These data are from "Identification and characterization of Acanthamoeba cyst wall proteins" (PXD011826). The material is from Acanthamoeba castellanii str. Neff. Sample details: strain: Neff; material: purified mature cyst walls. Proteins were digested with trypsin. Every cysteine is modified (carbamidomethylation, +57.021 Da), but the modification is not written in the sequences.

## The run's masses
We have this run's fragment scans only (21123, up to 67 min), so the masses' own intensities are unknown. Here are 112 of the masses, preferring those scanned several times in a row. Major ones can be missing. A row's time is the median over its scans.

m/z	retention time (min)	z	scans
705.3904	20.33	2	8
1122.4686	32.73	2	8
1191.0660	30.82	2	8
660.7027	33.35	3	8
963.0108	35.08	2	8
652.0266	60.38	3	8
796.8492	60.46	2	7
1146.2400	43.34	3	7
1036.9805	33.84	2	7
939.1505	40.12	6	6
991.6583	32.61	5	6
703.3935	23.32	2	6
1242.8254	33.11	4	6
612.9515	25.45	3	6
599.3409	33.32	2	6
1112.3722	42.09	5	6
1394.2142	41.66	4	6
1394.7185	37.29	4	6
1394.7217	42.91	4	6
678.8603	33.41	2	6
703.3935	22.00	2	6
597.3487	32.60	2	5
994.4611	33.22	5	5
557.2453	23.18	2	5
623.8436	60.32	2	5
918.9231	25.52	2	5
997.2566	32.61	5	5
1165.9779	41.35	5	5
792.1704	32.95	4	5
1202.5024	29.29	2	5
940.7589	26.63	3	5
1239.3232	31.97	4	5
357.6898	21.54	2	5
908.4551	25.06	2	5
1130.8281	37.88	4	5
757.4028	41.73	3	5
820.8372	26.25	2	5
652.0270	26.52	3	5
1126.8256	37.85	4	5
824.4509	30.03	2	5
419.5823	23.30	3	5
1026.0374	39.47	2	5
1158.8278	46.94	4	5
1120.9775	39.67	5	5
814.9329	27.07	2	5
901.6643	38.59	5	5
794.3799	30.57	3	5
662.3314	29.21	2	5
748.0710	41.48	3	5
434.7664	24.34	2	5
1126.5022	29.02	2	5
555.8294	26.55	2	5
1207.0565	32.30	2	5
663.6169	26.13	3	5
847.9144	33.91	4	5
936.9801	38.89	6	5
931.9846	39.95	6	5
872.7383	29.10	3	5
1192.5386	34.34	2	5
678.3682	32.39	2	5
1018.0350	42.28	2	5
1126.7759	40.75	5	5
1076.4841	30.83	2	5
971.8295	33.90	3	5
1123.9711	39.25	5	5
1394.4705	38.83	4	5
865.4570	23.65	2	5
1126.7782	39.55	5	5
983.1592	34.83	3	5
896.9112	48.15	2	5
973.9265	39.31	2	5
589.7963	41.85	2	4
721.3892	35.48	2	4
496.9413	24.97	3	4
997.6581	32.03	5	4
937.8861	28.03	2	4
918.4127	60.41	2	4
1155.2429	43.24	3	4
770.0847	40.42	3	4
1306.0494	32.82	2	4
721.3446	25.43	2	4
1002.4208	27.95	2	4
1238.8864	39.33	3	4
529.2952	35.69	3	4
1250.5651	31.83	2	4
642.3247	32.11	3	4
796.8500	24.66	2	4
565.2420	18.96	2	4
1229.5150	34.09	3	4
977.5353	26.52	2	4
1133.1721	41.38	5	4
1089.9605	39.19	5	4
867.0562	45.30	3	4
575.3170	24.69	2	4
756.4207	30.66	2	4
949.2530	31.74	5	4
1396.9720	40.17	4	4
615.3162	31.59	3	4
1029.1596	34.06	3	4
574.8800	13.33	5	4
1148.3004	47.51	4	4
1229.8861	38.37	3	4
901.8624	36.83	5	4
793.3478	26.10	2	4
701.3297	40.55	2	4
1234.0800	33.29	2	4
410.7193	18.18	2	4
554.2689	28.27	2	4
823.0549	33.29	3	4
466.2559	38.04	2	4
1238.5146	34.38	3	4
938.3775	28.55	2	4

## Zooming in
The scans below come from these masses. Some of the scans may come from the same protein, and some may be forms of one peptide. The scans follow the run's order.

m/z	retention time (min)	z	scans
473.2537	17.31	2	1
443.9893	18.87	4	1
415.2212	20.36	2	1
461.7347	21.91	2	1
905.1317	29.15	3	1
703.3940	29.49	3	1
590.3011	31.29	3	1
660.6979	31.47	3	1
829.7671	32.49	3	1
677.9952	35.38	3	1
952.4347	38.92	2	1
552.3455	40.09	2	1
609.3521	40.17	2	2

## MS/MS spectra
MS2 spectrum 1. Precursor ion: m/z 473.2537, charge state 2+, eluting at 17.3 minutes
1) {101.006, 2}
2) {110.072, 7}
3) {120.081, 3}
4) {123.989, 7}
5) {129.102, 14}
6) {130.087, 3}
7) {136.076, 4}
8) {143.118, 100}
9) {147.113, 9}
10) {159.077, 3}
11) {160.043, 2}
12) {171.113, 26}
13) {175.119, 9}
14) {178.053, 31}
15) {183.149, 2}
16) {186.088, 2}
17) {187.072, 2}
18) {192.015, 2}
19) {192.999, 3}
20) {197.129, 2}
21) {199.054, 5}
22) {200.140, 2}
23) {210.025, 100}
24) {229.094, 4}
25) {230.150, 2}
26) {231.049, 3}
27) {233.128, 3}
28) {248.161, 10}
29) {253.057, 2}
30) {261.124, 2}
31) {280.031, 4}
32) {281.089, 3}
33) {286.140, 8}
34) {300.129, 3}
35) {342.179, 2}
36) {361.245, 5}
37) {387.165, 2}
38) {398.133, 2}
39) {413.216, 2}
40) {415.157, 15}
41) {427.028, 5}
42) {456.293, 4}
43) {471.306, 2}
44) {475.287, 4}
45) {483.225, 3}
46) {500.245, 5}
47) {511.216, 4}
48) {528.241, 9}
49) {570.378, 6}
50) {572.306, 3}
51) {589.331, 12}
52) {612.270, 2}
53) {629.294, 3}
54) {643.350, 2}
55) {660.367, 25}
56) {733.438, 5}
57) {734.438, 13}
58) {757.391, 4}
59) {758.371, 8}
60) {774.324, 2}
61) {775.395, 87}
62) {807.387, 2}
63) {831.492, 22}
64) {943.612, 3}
Best hit: GLDANNITK
Probability: 0.99
From: CBS domain containing protein (ACA1_031540, L8GSM4)
Fragment assignments: 147.11 (y1), 248.16 (y2), 361.25 (y3), 475.29 (y4), 589.33 (y5), 660.37 (y6), 775.40 (y7), 171.11 (b2), 286.14 (b3), 129.10 (y1-H2O), 130.09 (y1-NH3), 230.15 (y2-H2O), 572.31 (y5-NH3), 757.39 (y7-H2O), 758.37 (y7-NH3), 143.12 (a2), 159.08 (internal DA-CO), 186.09 (internal AN), 187.07 (internal DA), 229.09 (internal NN), 300.13 (internal ANN), 342.18 (internal NNI), 413.22 (internal ANNI), 415.16 (internal DANN)

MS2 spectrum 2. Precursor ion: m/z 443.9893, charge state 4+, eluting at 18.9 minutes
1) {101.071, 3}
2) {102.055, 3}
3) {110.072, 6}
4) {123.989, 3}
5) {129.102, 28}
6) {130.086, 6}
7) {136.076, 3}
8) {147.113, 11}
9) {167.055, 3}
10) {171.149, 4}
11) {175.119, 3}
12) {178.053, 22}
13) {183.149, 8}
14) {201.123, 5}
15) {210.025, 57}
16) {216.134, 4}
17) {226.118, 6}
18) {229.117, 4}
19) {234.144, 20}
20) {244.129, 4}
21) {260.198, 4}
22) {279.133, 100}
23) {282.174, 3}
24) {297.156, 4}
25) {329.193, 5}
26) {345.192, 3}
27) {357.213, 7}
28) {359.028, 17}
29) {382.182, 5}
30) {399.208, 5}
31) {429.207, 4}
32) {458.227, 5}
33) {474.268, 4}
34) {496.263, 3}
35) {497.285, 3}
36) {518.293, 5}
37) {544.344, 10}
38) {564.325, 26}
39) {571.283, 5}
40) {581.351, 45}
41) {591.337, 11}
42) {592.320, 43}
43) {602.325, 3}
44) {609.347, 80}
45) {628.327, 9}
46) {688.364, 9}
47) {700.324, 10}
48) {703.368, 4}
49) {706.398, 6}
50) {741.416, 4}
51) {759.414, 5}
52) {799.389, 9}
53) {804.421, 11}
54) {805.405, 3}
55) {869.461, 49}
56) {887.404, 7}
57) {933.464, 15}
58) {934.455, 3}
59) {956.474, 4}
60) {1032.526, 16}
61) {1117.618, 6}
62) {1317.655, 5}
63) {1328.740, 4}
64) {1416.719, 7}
Best hit: IDKVDGIVETTRPDSK
Probability: 0.99
From: Proteasome (Prosome, macropain) 26S subunit, nonATPase, 6, putative (ACA1_291480, L8HJG4)
Fragment assignments: 147.11 (y1), 234.14 (y2), 602.33 (y5), 703.37 (y6), 804.42 (y7), 933.46 (y8), 1032.53 (y9), 1317.66 (y12), 1416.72 (y13), 229.12 (b2), 357.21 (b3), 628.33 (b6), 741.42 (b7), 129.10 (y1-H2O), 130.09 (y1-NH3), 216.13 (y2-H2O), 458.23 (y8-H2O^2+), 805.41 (b15-NH3^2+), 201.12 (a2), 102.06 (imm E)

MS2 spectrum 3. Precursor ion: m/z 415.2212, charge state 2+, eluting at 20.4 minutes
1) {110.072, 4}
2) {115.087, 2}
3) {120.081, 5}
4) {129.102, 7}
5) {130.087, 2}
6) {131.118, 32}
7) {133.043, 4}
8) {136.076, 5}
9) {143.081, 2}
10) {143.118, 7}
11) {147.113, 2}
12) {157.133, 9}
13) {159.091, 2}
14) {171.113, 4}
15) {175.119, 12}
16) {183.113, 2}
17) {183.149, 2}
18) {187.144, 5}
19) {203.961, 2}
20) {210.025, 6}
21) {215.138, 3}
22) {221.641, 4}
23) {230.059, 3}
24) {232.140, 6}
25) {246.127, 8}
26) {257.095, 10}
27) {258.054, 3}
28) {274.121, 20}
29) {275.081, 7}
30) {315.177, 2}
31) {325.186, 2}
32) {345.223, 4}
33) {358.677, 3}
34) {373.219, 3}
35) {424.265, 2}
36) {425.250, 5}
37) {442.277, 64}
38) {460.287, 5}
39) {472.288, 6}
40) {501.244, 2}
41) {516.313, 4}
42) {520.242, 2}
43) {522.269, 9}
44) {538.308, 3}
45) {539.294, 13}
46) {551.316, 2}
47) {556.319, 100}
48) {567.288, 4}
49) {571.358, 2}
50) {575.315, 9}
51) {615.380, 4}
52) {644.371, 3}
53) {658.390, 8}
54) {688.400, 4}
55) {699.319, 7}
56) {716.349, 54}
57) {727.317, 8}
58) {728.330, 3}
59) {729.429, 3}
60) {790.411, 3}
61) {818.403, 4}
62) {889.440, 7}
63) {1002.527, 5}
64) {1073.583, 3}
Best hit: LCNPLGR
Probability: 0.99
From: CBS domain containing protein (ACA1_031540, L8GSM4)
Fragment assignments: 175.12 (y1), 232.14 (y2), 345.22 (y3), 442.28 (y4), 221.64 (y4^2+), 556.32 (y5), 716.35 (y6), 358.68 (y6^2+), 274.12 (b2), 424.27 (y4-H2O), 425.25 (y4-NH3), 539.29 (y5-NH3), 699.32 (y6-NH3), 246.13 (a2), 143.12 (internal LG-CO), 171.11 (internal LG), 275.08 (internal CN), 325.19 (internal NPL), 133.04 (imm C(cam))

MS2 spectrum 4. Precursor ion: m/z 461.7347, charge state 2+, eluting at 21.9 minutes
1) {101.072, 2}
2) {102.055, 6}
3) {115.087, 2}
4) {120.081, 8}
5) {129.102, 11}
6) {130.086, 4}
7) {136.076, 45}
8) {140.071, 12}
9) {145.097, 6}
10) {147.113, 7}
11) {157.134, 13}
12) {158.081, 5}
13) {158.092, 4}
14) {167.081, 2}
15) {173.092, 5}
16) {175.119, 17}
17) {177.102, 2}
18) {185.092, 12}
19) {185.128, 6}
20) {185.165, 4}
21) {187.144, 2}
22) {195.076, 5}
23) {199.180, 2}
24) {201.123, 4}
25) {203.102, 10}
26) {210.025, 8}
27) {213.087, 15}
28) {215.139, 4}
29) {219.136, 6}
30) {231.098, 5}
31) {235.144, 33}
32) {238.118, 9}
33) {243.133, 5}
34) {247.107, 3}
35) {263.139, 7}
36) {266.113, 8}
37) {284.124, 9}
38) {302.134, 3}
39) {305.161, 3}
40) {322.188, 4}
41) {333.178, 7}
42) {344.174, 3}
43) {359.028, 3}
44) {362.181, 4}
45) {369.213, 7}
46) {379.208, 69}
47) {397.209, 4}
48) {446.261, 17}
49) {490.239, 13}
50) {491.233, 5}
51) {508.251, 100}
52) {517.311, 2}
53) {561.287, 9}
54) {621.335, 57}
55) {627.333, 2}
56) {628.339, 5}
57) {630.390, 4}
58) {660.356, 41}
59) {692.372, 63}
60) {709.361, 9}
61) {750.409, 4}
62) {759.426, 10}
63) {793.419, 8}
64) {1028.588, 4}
Best hit: ETALEGFR
Probability: 0.99
From: CBS domain containing protein (ACA1_031540, L8GSM4)
Fragment assignments: 175.12 (y1), 322.19 (y2), 379.21 (y3), 508.25 (y4), 621.34 (y5), 692.37 (y6), 793.42 (y7), 397.21 (y7^2+), 231.10 (b2), 302.13 (b3), 158.09 (y1-NH3), 305.16 (y2-NH3), 362.18 (y3-NH3), 490.24 (y4-H2O), 213.09 (b2-H2O), 284.12 (b3-H2O), 102.06 (a1), 203.10 (a2), 145.10 (internal TA-CO), 157.13 (internal AL-CO), 173.09 (internal TA), 185.13 (internal AL), 215.14 (internal LE-CO), 243.13 (internal LE), 120.08 (imm F)

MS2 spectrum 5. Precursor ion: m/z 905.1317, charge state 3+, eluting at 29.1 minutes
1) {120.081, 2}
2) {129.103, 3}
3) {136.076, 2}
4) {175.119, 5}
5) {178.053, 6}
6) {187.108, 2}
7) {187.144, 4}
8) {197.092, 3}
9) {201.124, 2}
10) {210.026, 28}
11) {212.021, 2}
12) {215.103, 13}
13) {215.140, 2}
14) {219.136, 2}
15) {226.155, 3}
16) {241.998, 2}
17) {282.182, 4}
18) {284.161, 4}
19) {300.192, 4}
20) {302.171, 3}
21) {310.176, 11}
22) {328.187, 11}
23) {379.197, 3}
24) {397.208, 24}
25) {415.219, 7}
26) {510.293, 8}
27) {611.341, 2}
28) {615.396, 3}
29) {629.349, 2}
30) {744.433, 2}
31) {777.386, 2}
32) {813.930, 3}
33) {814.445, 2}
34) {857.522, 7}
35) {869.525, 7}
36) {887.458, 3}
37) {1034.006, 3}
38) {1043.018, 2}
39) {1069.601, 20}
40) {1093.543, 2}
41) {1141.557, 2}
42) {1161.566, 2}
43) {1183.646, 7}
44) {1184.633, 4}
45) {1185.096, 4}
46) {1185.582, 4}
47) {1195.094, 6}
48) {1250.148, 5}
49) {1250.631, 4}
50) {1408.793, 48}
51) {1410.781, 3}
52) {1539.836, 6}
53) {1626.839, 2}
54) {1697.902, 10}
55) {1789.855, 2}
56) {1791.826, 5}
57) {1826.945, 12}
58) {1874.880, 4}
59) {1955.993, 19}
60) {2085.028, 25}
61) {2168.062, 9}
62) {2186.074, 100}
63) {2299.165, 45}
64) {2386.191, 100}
Best hit: [+42.0106]-ATLSITEEEASMPKNPDLELAQKR
Probability: 0.99
From: Proteasome (Prosome, macropain) 26S subunit, nonATPase, 6, putative (ACA1_291480, L8HJG4)
Fragment assignments: 175.12 (y1), 615.40 (y5), 744.43 (y6), 857.52 (y7), 1069.60 (y9), 1183.65 (y10), 1408.79 (y12), 1539.84 (y13), 813.93 (y14^2+), 1697.90 (y15), 1826.95 (y16), 1955.99 (y17), 2085.03 (y18), 1043.02 (y18^2+), 2186.07 (y19), 1093.54 (y19^2+), 2299.17 (y20), 2386.19 (y21), 1250.15 (y22^2+), 215.10 (b2), 328.19 (b3), 415.22 (b4), 629.35 (b6), 1034.01 (y18-H2O^2+), 2168.06 (y19-H2O), 1185.10 (y21-NH3^2+), 197.09 (b2-H2O), 310.18 (b3-H2O), 397.21 (b4-H2O), 510.29 (b5-H2O), 611.34 (b6-H2O), 187.11 (a2), 300.19 (a3), 187.14 (internal TL-CO), 201.12 (internal LS), 215.14 (internal TL), 226.16 (internal PK), 284.16 (internal TLS-H2O), 302.17 (internal TLS)

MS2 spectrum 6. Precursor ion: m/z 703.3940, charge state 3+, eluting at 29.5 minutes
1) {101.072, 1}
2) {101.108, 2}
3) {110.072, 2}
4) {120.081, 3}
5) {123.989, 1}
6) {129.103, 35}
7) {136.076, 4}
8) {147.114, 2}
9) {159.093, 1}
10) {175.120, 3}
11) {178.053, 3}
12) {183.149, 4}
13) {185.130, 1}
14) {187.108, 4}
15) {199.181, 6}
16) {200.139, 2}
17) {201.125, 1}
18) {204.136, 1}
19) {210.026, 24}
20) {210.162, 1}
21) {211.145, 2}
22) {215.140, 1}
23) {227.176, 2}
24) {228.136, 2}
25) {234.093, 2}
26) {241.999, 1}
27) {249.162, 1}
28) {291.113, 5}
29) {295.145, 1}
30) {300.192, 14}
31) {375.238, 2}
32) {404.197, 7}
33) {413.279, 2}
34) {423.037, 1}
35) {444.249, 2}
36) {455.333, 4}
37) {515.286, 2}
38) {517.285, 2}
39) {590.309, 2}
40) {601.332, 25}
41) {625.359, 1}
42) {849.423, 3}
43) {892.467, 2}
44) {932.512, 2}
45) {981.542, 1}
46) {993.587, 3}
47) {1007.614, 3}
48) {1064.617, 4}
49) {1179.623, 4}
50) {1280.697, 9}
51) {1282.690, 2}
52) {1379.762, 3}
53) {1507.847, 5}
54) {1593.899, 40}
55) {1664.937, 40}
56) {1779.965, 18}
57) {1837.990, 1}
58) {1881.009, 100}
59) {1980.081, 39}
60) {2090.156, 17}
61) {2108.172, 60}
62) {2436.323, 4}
Best hit: KVTDAPEVLAVIRDPELSR
Probability: 0.90
From: Proteasome (Prosome, macropain) 26S subunit, nonATPase, 6, putative (ACA1_291480, L8HJG4)
Fragment assignments: 175.12 (y1), 375.24 (y3), 601.33 (y5), 1593.90 (y14), 1664.94 (y15), 1779.97 (y16), 1881.01 (y17), 1980.08 (y18), 444.25 (b4), 515.29 (b5), 1507.85 (b14), 981.54 (y18-H2O^2+), 210.16 (b2-H2O), 211.15 (b2-NH3), 101.11 (a1), 2108.17 (parent), 185.13 (internal LA), 201.13 (internal VT)

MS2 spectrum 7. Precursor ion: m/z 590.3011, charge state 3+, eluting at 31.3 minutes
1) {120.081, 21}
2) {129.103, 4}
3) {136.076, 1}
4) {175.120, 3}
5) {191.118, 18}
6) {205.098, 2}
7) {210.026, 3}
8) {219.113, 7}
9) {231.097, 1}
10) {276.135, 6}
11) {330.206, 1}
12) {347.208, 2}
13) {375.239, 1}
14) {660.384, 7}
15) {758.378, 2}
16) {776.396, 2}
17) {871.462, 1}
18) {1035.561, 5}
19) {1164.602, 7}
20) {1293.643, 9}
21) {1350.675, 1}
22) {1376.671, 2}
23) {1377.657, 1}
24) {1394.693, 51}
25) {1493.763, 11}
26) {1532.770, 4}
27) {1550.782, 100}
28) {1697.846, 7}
Best hit: AFGVTEEFLDRELSR
Probability: 0.99
From: Proteasome (Prosome, macropain) 26S subunit, nonATPase, 6, putative (ACA1_291480, L8HJG4)
Fragment assignments: 175.12 (y1), 375.24 (y3), 660.38 (y5), 1035.56 (y8), 1164.60 (y9), 1293.64 (y10), 1394.69 (y11), 1493.76 (y12), 1550.78 (y13), 1697.85 (y14), 219.11 (b2), 276.14 (b3), 758.38 (y6-NH3), 871.46 (y7-NH3), 1532.77 (y13-H2O), 191.12 (a2), 205.10 (internal FG), 231.10 (internal TE), 120.08 (imm F)

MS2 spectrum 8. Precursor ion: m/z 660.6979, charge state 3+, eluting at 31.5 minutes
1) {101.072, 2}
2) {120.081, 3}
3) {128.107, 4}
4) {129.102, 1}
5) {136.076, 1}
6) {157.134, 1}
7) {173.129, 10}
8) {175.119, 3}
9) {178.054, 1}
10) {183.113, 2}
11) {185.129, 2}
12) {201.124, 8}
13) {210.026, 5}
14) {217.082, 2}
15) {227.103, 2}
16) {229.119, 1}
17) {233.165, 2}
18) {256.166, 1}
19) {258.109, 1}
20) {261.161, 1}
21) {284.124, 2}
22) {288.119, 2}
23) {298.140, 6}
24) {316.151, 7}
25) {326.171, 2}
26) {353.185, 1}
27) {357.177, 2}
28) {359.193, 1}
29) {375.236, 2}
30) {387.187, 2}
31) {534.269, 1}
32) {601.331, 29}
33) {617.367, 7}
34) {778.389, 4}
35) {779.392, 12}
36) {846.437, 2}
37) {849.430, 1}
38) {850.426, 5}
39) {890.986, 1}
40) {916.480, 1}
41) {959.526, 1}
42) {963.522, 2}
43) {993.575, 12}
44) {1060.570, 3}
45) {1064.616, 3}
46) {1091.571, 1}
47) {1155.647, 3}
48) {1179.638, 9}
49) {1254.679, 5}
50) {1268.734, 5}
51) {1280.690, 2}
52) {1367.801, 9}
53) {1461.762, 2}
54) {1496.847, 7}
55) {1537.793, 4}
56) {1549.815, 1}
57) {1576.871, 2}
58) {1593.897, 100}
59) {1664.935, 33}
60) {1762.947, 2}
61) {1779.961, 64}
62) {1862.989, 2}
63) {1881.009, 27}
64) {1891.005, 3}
Relative to scan 6, this peptide measures about 128.09 Da lighter. Shared peaks include scan 6's y1, y3, y5, y14, y15, y16 and y17.
Best hit: VTDAPEVLAVIRDPELSR
Probability: 0.99
From: Proteasome (Prosome, macropain) 26S subunit, nonATPase, 6, putative (ACA1_291480, L8HJG4)
Fragment assignments: 175.12 (y1), 375.24 (y3), 601.33 (y5), 1155.65 (y10), 1268.73 (y11), 1367.80 (y12), 1496.85 (y13), 1593.90 (y14), 1664.94 (y15), 1779.96 (y16), 1881.01 (y17), 201.12 (b2), 316.15 (b3), 387.19 (b4), 1576.87 (y14-NH3), 1762.95 (y16-NH3), 1862.99 (y17-H2O), 183.11 (b2-H2O), 298.14 (b3-H2O), 173.13 (a2), 359.19 (a4), 157.13 (internal LA-CO), 185.13 (internal LA), 217.08 (internal TD), 227.10 (internal PE), 229.12 (internal EV), 284.12 (internal DAP), 288.12 (internal TDA), 326.17 (internal PEV)

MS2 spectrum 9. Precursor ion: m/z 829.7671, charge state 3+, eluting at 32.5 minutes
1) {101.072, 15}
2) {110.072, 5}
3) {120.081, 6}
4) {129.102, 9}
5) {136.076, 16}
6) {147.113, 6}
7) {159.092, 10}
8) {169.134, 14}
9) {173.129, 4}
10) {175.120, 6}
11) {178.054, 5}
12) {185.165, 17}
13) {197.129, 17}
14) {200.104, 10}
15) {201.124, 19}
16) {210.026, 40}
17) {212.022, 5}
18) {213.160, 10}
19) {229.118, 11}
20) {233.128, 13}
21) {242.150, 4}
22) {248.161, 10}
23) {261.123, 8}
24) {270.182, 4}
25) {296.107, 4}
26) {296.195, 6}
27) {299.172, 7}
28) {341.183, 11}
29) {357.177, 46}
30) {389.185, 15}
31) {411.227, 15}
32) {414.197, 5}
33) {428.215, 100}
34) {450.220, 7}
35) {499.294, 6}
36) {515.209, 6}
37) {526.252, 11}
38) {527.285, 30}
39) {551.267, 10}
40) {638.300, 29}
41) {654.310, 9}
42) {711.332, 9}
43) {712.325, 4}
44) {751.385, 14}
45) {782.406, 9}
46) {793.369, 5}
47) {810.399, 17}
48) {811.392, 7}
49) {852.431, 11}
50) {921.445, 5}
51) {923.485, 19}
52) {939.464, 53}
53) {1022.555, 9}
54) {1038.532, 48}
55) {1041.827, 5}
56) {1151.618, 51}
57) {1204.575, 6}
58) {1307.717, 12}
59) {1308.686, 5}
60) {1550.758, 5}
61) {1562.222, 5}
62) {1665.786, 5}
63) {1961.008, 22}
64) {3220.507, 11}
Best hit: DIQAVPVVDDQGVIVSTLSTSDTK
Probability: 0.99
From: CBS domain containing protein (ACA1_031540, L8GSM4)
Fragment assignments: 147.11 (y1), 248.16 (y2), 450.22 (y4), 551.27 (y5), 638.30 (y6), 751.39 (y7), 852.43 (y8), 939.46 (y9), 1038.53 (y10), 1151.62 (y11), 1307.72 (y13), 1961.01 (y19), 229.12 (b2), 357.18 (b3), 428.22 (b4), 527.29 (b5), 129.10 (y1-H2O), 921.45 (y9-H2O), 923.49 (y18-H2O^2+), 201.12 (a2), 169.13 (internal VP-CO), 185.17 (internal VI-CO), 197.13 (internal VP), 200.10 (internal QA), 213.16 (internal VI), 242.15 (internal IQ), 270.18 (internal GVI), 296.20 (internal VPV), 299.17 (internal QAV), 411.23 (internal PVVD), 526.25 (internal PVVDD), 654.31 (internal PVVDDQ), 101.07 (imm Q)

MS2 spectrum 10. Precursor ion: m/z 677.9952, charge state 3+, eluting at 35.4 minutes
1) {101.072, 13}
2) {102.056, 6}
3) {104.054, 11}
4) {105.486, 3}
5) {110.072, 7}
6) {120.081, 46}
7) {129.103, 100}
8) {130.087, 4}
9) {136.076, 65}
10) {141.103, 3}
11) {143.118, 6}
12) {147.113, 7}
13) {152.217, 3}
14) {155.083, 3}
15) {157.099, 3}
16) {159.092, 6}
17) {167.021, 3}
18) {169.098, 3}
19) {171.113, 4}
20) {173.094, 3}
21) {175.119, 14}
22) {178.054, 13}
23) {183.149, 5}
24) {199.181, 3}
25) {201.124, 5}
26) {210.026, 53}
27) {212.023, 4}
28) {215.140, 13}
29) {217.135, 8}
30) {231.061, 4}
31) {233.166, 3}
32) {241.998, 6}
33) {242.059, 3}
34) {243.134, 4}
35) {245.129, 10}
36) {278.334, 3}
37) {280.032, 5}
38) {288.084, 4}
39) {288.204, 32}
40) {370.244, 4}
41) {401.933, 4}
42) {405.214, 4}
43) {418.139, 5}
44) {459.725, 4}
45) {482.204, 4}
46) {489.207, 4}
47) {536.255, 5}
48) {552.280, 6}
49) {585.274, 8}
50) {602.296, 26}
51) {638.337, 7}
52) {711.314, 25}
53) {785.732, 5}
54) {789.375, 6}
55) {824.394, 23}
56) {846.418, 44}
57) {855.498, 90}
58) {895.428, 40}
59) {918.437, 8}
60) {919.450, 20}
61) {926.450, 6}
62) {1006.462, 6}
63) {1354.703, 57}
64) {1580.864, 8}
Best hit: KDNMLPFYQALCEQFK
Probability: 0.90
From: Proteasome (Prosome, macropain) 26S subunit, nonATPase, 6, putative (ACA1_291480, L8HJG4)
Fragment assignments: 147.11 (y1), 711.31 (y5), 824.39 (y6), 895.43 (y7), 489.21 (b4), 602.30 (b5), 846.42 (b7), 129.10 (y1-H2O), 130.09 (y1-NH3), 405.21 (y3-NH3), 1006.46 (y8-NH3), 585.27 (b5-NH3), 418.14 (internal CEQ), 101.07 (imm Q), 102.06 (imm E), 104.05 (imm M), 120.08 (imm F), 136.08 (imm Y)

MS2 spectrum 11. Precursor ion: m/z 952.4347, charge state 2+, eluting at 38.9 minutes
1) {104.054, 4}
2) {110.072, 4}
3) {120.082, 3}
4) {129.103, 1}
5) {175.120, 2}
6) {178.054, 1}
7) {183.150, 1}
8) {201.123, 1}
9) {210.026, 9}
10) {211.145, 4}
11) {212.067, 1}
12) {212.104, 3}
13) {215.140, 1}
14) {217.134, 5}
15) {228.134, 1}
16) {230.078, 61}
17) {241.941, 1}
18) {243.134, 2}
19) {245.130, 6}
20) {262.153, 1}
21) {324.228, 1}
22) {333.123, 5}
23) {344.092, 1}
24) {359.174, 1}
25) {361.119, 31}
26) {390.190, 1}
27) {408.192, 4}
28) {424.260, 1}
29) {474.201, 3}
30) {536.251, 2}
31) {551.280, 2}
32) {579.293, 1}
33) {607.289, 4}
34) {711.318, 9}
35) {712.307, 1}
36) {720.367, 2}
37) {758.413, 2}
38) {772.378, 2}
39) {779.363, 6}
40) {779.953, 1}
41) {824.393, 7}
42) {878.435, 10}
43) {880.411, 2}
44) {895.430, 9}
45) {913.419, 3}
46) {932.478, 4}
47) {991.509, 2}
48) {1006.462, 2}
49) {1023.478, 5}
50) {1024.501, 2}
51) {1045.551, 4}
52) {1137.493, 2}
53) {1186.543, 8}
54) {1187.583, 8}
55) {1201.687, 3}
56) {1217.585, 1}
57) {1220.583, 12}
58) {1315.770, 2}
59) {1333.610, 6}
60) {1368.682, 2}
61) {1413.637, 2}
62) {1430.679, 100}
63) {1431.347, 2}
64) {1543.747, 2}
Relative to scan 10, the neutral mass is about 128.11 Da lighter. Shared peaks include that scan's y5, y6 and y7.
Best hit: DNMLPFYQALCEQFK
Probability: 0.90
From: Proteasome (Prosome, macropain) 26S subunit, nonATPase, 6, putative (ACA1_291480, L8HJG4)
Fragment assignments: 551.28 (y4), 711.32 (y5), 824.39 (y6), 895.43 (y7), 1023.48 (y8), 1186.54 (y9), 1333.61 (y10), 1430.68 (y11), 1543.75 (y12), 772.38 (y12^2+), 230.08 (b2), 361.12 (b3), 474.20 (b4), 129.10 (y1-H2O), 1006.46 (y8-NH3), 1413.64 (y11-NH3), 212.07 (b2-H2O), 344.09 (b3-NH3), 333.12 (a3), 183.15 (internal LP-CO), 211.15 (internal LP), 217.13 (internal ML-CO), 245.13 (internal ML), 359.17 (internal NML), 408.19 (internal PFY), 536.25 (internal PFYQ), 720.37 (internal PFYQAL), 104.05 (imm M), 120.08 (imm F)

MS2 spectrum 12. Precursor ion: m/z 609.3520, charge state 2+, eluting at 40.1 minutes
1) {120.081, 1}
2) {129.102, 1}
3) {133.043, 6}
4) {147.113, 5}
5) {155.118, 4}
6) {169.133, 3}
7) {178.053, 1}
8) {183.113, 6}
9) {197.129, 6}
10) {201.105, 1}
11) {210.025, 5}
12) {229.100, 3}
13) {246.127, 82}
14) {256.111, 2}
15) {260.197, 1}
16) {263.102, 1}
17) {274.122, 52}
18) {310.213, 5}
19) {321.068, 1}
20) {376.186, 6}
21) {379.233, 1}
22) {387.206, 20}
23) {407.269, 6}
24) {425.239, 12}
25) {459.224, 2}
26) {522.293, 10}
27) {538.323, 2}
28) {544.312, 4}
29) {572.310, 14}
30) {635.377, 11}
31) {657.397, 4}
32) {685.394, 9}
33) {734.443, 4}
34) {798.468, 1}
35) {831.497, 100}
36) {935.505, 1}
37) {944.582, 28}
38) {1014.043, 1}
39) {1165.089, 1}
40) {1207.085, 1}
Best hit: CLLPVIDFLK
Probability: 0.99
From: CBS domain containing protein (ACA1_031540, L8GSM4)
Fragment assignments: 147.11 (y1), 260.20 (y2), 407.27 (y3), 522.29 (y4), 635.38 (y5), 734.44 (y6), 831.50 (y7), 944.58 (y8), 274.12 (b2), 387.21 (b3), 129.10 (y1-H2O), 256.11 (b2-H2O), 133.04 (a1), 246.13 (a2), 169.13 (internal PV-CO), 197.13 (internal PV), 263.10 (internal DF), 310.21 (internal LPV), 376.19 (internal IDF), 425.24 (internal PVID), 572.31 (internal PVIDF), 685.39 (internal PVIDFL), 120.08 (imm F)

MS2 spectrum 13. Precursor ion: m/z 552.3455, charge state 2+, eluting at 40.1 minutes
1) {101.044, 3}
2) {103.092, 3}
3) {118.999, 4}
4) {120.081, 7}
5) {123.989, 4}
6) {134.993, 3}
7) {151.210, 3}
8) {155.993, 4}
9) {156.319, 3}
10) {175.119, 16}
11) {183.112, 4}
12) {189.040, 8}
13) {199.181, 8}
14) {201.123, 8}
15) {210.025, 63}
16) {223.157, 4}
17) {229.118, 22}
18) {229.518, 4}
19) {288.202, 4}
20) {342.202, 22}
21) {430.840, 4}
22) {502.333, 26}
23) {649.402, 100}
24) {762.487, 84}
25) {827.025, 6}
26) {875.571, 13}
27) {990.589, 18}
Best hit: LDILFTLIR
Probability: 0.99
From: Proteasome (Prosome, macropain) 26S subunit, nonATPase, 6, putative (ACA1_291480, L8HJG4)
Fragment assignments: 175.12 (y1), 288.20 (y2), 502.33 (y4), 649.40 (y5), 762.49 (y6), 875.57 (y7), 990.59 (y8), 229.12 (b2), 342.20 (b3), 201.12 (a2), 120.08 (imm F)

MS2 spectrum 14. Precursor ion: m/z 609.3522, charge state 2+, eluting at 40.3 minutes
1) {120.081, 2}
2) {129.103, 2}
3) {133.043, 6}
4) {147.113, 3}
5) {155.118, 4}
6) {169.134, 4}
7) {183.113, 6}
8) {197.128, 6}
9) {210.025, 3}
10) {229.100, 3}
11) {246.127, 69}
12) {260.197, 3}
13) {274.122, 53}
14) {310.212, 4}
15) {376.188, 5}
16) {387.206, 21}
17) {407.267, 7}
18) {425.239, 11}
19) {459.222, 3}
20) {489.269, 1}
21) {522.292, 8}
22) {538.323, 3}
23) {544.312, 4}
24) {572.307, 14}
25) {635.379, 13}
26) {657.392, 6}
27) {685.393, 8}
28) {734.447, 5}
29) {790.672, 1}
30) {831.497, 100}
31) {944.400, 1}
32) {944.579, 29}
The same precursor as scan 12 and at about the same time. Shared peaks include scan 12's y1, y2, y3, y4, y5, y6, y7 and y8.
Best hit: CLLPVIDFLK
Probability: 0.99
From: CBS domain containing protein (ACA1_031540, L8GSM4)
Fragment assignments: 147.11 (y1), 260.20 (y2), 407.27 (y3), 522.29 (y4), 635.38 (y5), 734.45 (y6), 831.50 (y7), 944.58 (y8), 274.12 (b2), 387.21 (b3), 129.10 (y1-H2O), 133.04 (a1), 246.13 (a2), 169.13 (internal PV-CO), 197.13 (internal PV), 310.21 (internal LPV), 376.19 (internal IDF), 425.24 (internal PVID), 489.27 (internal IDFL), 572.31 (internal PVIDF), 685.39 (internal PVIDFL), 120.08 (imm F)

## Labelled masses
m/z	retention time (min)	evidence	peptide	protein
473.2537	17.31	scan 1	GLDANNITK	CBS domain containing protein (L8GSM4)
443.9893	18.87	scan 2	IDKVDGIVETTRPDSK	Proteasome (Prosome, macropain) 26S subunit, nonATPase, 6, putative (L8HJG4)
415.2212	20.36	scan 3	LCNPLGR	CBS domain containing protein (L8GSM4)
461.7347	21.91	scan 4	ETALEGFR	CBS domain containing protein (L8GSM4)
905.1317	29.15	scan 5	[+42.0106]-ATLSITEEEASMPKNPDLELAQKR	Proteasome (Prosome, macropain) 26S subunit, nonATPase, 6, putative (L8HJG4)
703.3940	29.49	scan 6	KVTDAPEVLAVIRDPELSR	Proteasome (Prosome, macropain) 26S subunit, nonATPase, 6, putative (L8HJG4)
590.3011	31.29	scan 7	AFGVTEEFLDRELSR	Proteasome (Prosome, macropain) 26S subunit, nonATPase, 6, putative (L8HJG4)
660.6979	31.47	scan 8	VTDAPEVLAVIRDPELSR	Proteasome (Prosome, macropain) 26S subunit, nonATPase, 6, putative (L8HJG4)
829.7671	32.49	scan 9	DIQAVPVVDDQGVIVSTLSTSDTK	CBS domain containing protein (L8GSM4)
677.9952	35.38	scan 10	KDNMLPFYQALCEQFK	Proteasome (Prosome, macropain) 26S subunit, nonATPase, 6, putative (L8HJG4)
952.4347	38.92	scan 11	DNMLPFYQALCEQFK	Proteasome (Prosome, macropain) 26S subunit, nonATPase, 6, putative (L8HJG4)
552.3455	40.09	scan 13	LDILFTLIR	Proteasome (Prosome, macropain) 26S subunit, nonATPase, 6, putative (L8HJG4)
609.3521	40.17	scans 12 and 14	CLLPVIDFLK	CBS domain containing protein (L8GSM4)

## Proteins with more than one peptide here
- Scans 1, 3, 4, 9, 12 and 14: 5 peptides of CBS domain containing protein (ACA1_031540, L8GSM4). These scans cover residues 188-194, 208-215 and 221-263 of its 308 residues.
- Scans 2, 5, 6, 7, 8, 10, 11 and 13: 8 peptides of Proteasome (Prosome, macropain) 26S subunit, nonATPase, 6, putative (ACA1_291480, L8HJG4). These scans cover residues 2-25, 53-68, 144-152, 245-263, 330-344 and 355-370 of its 397 residues.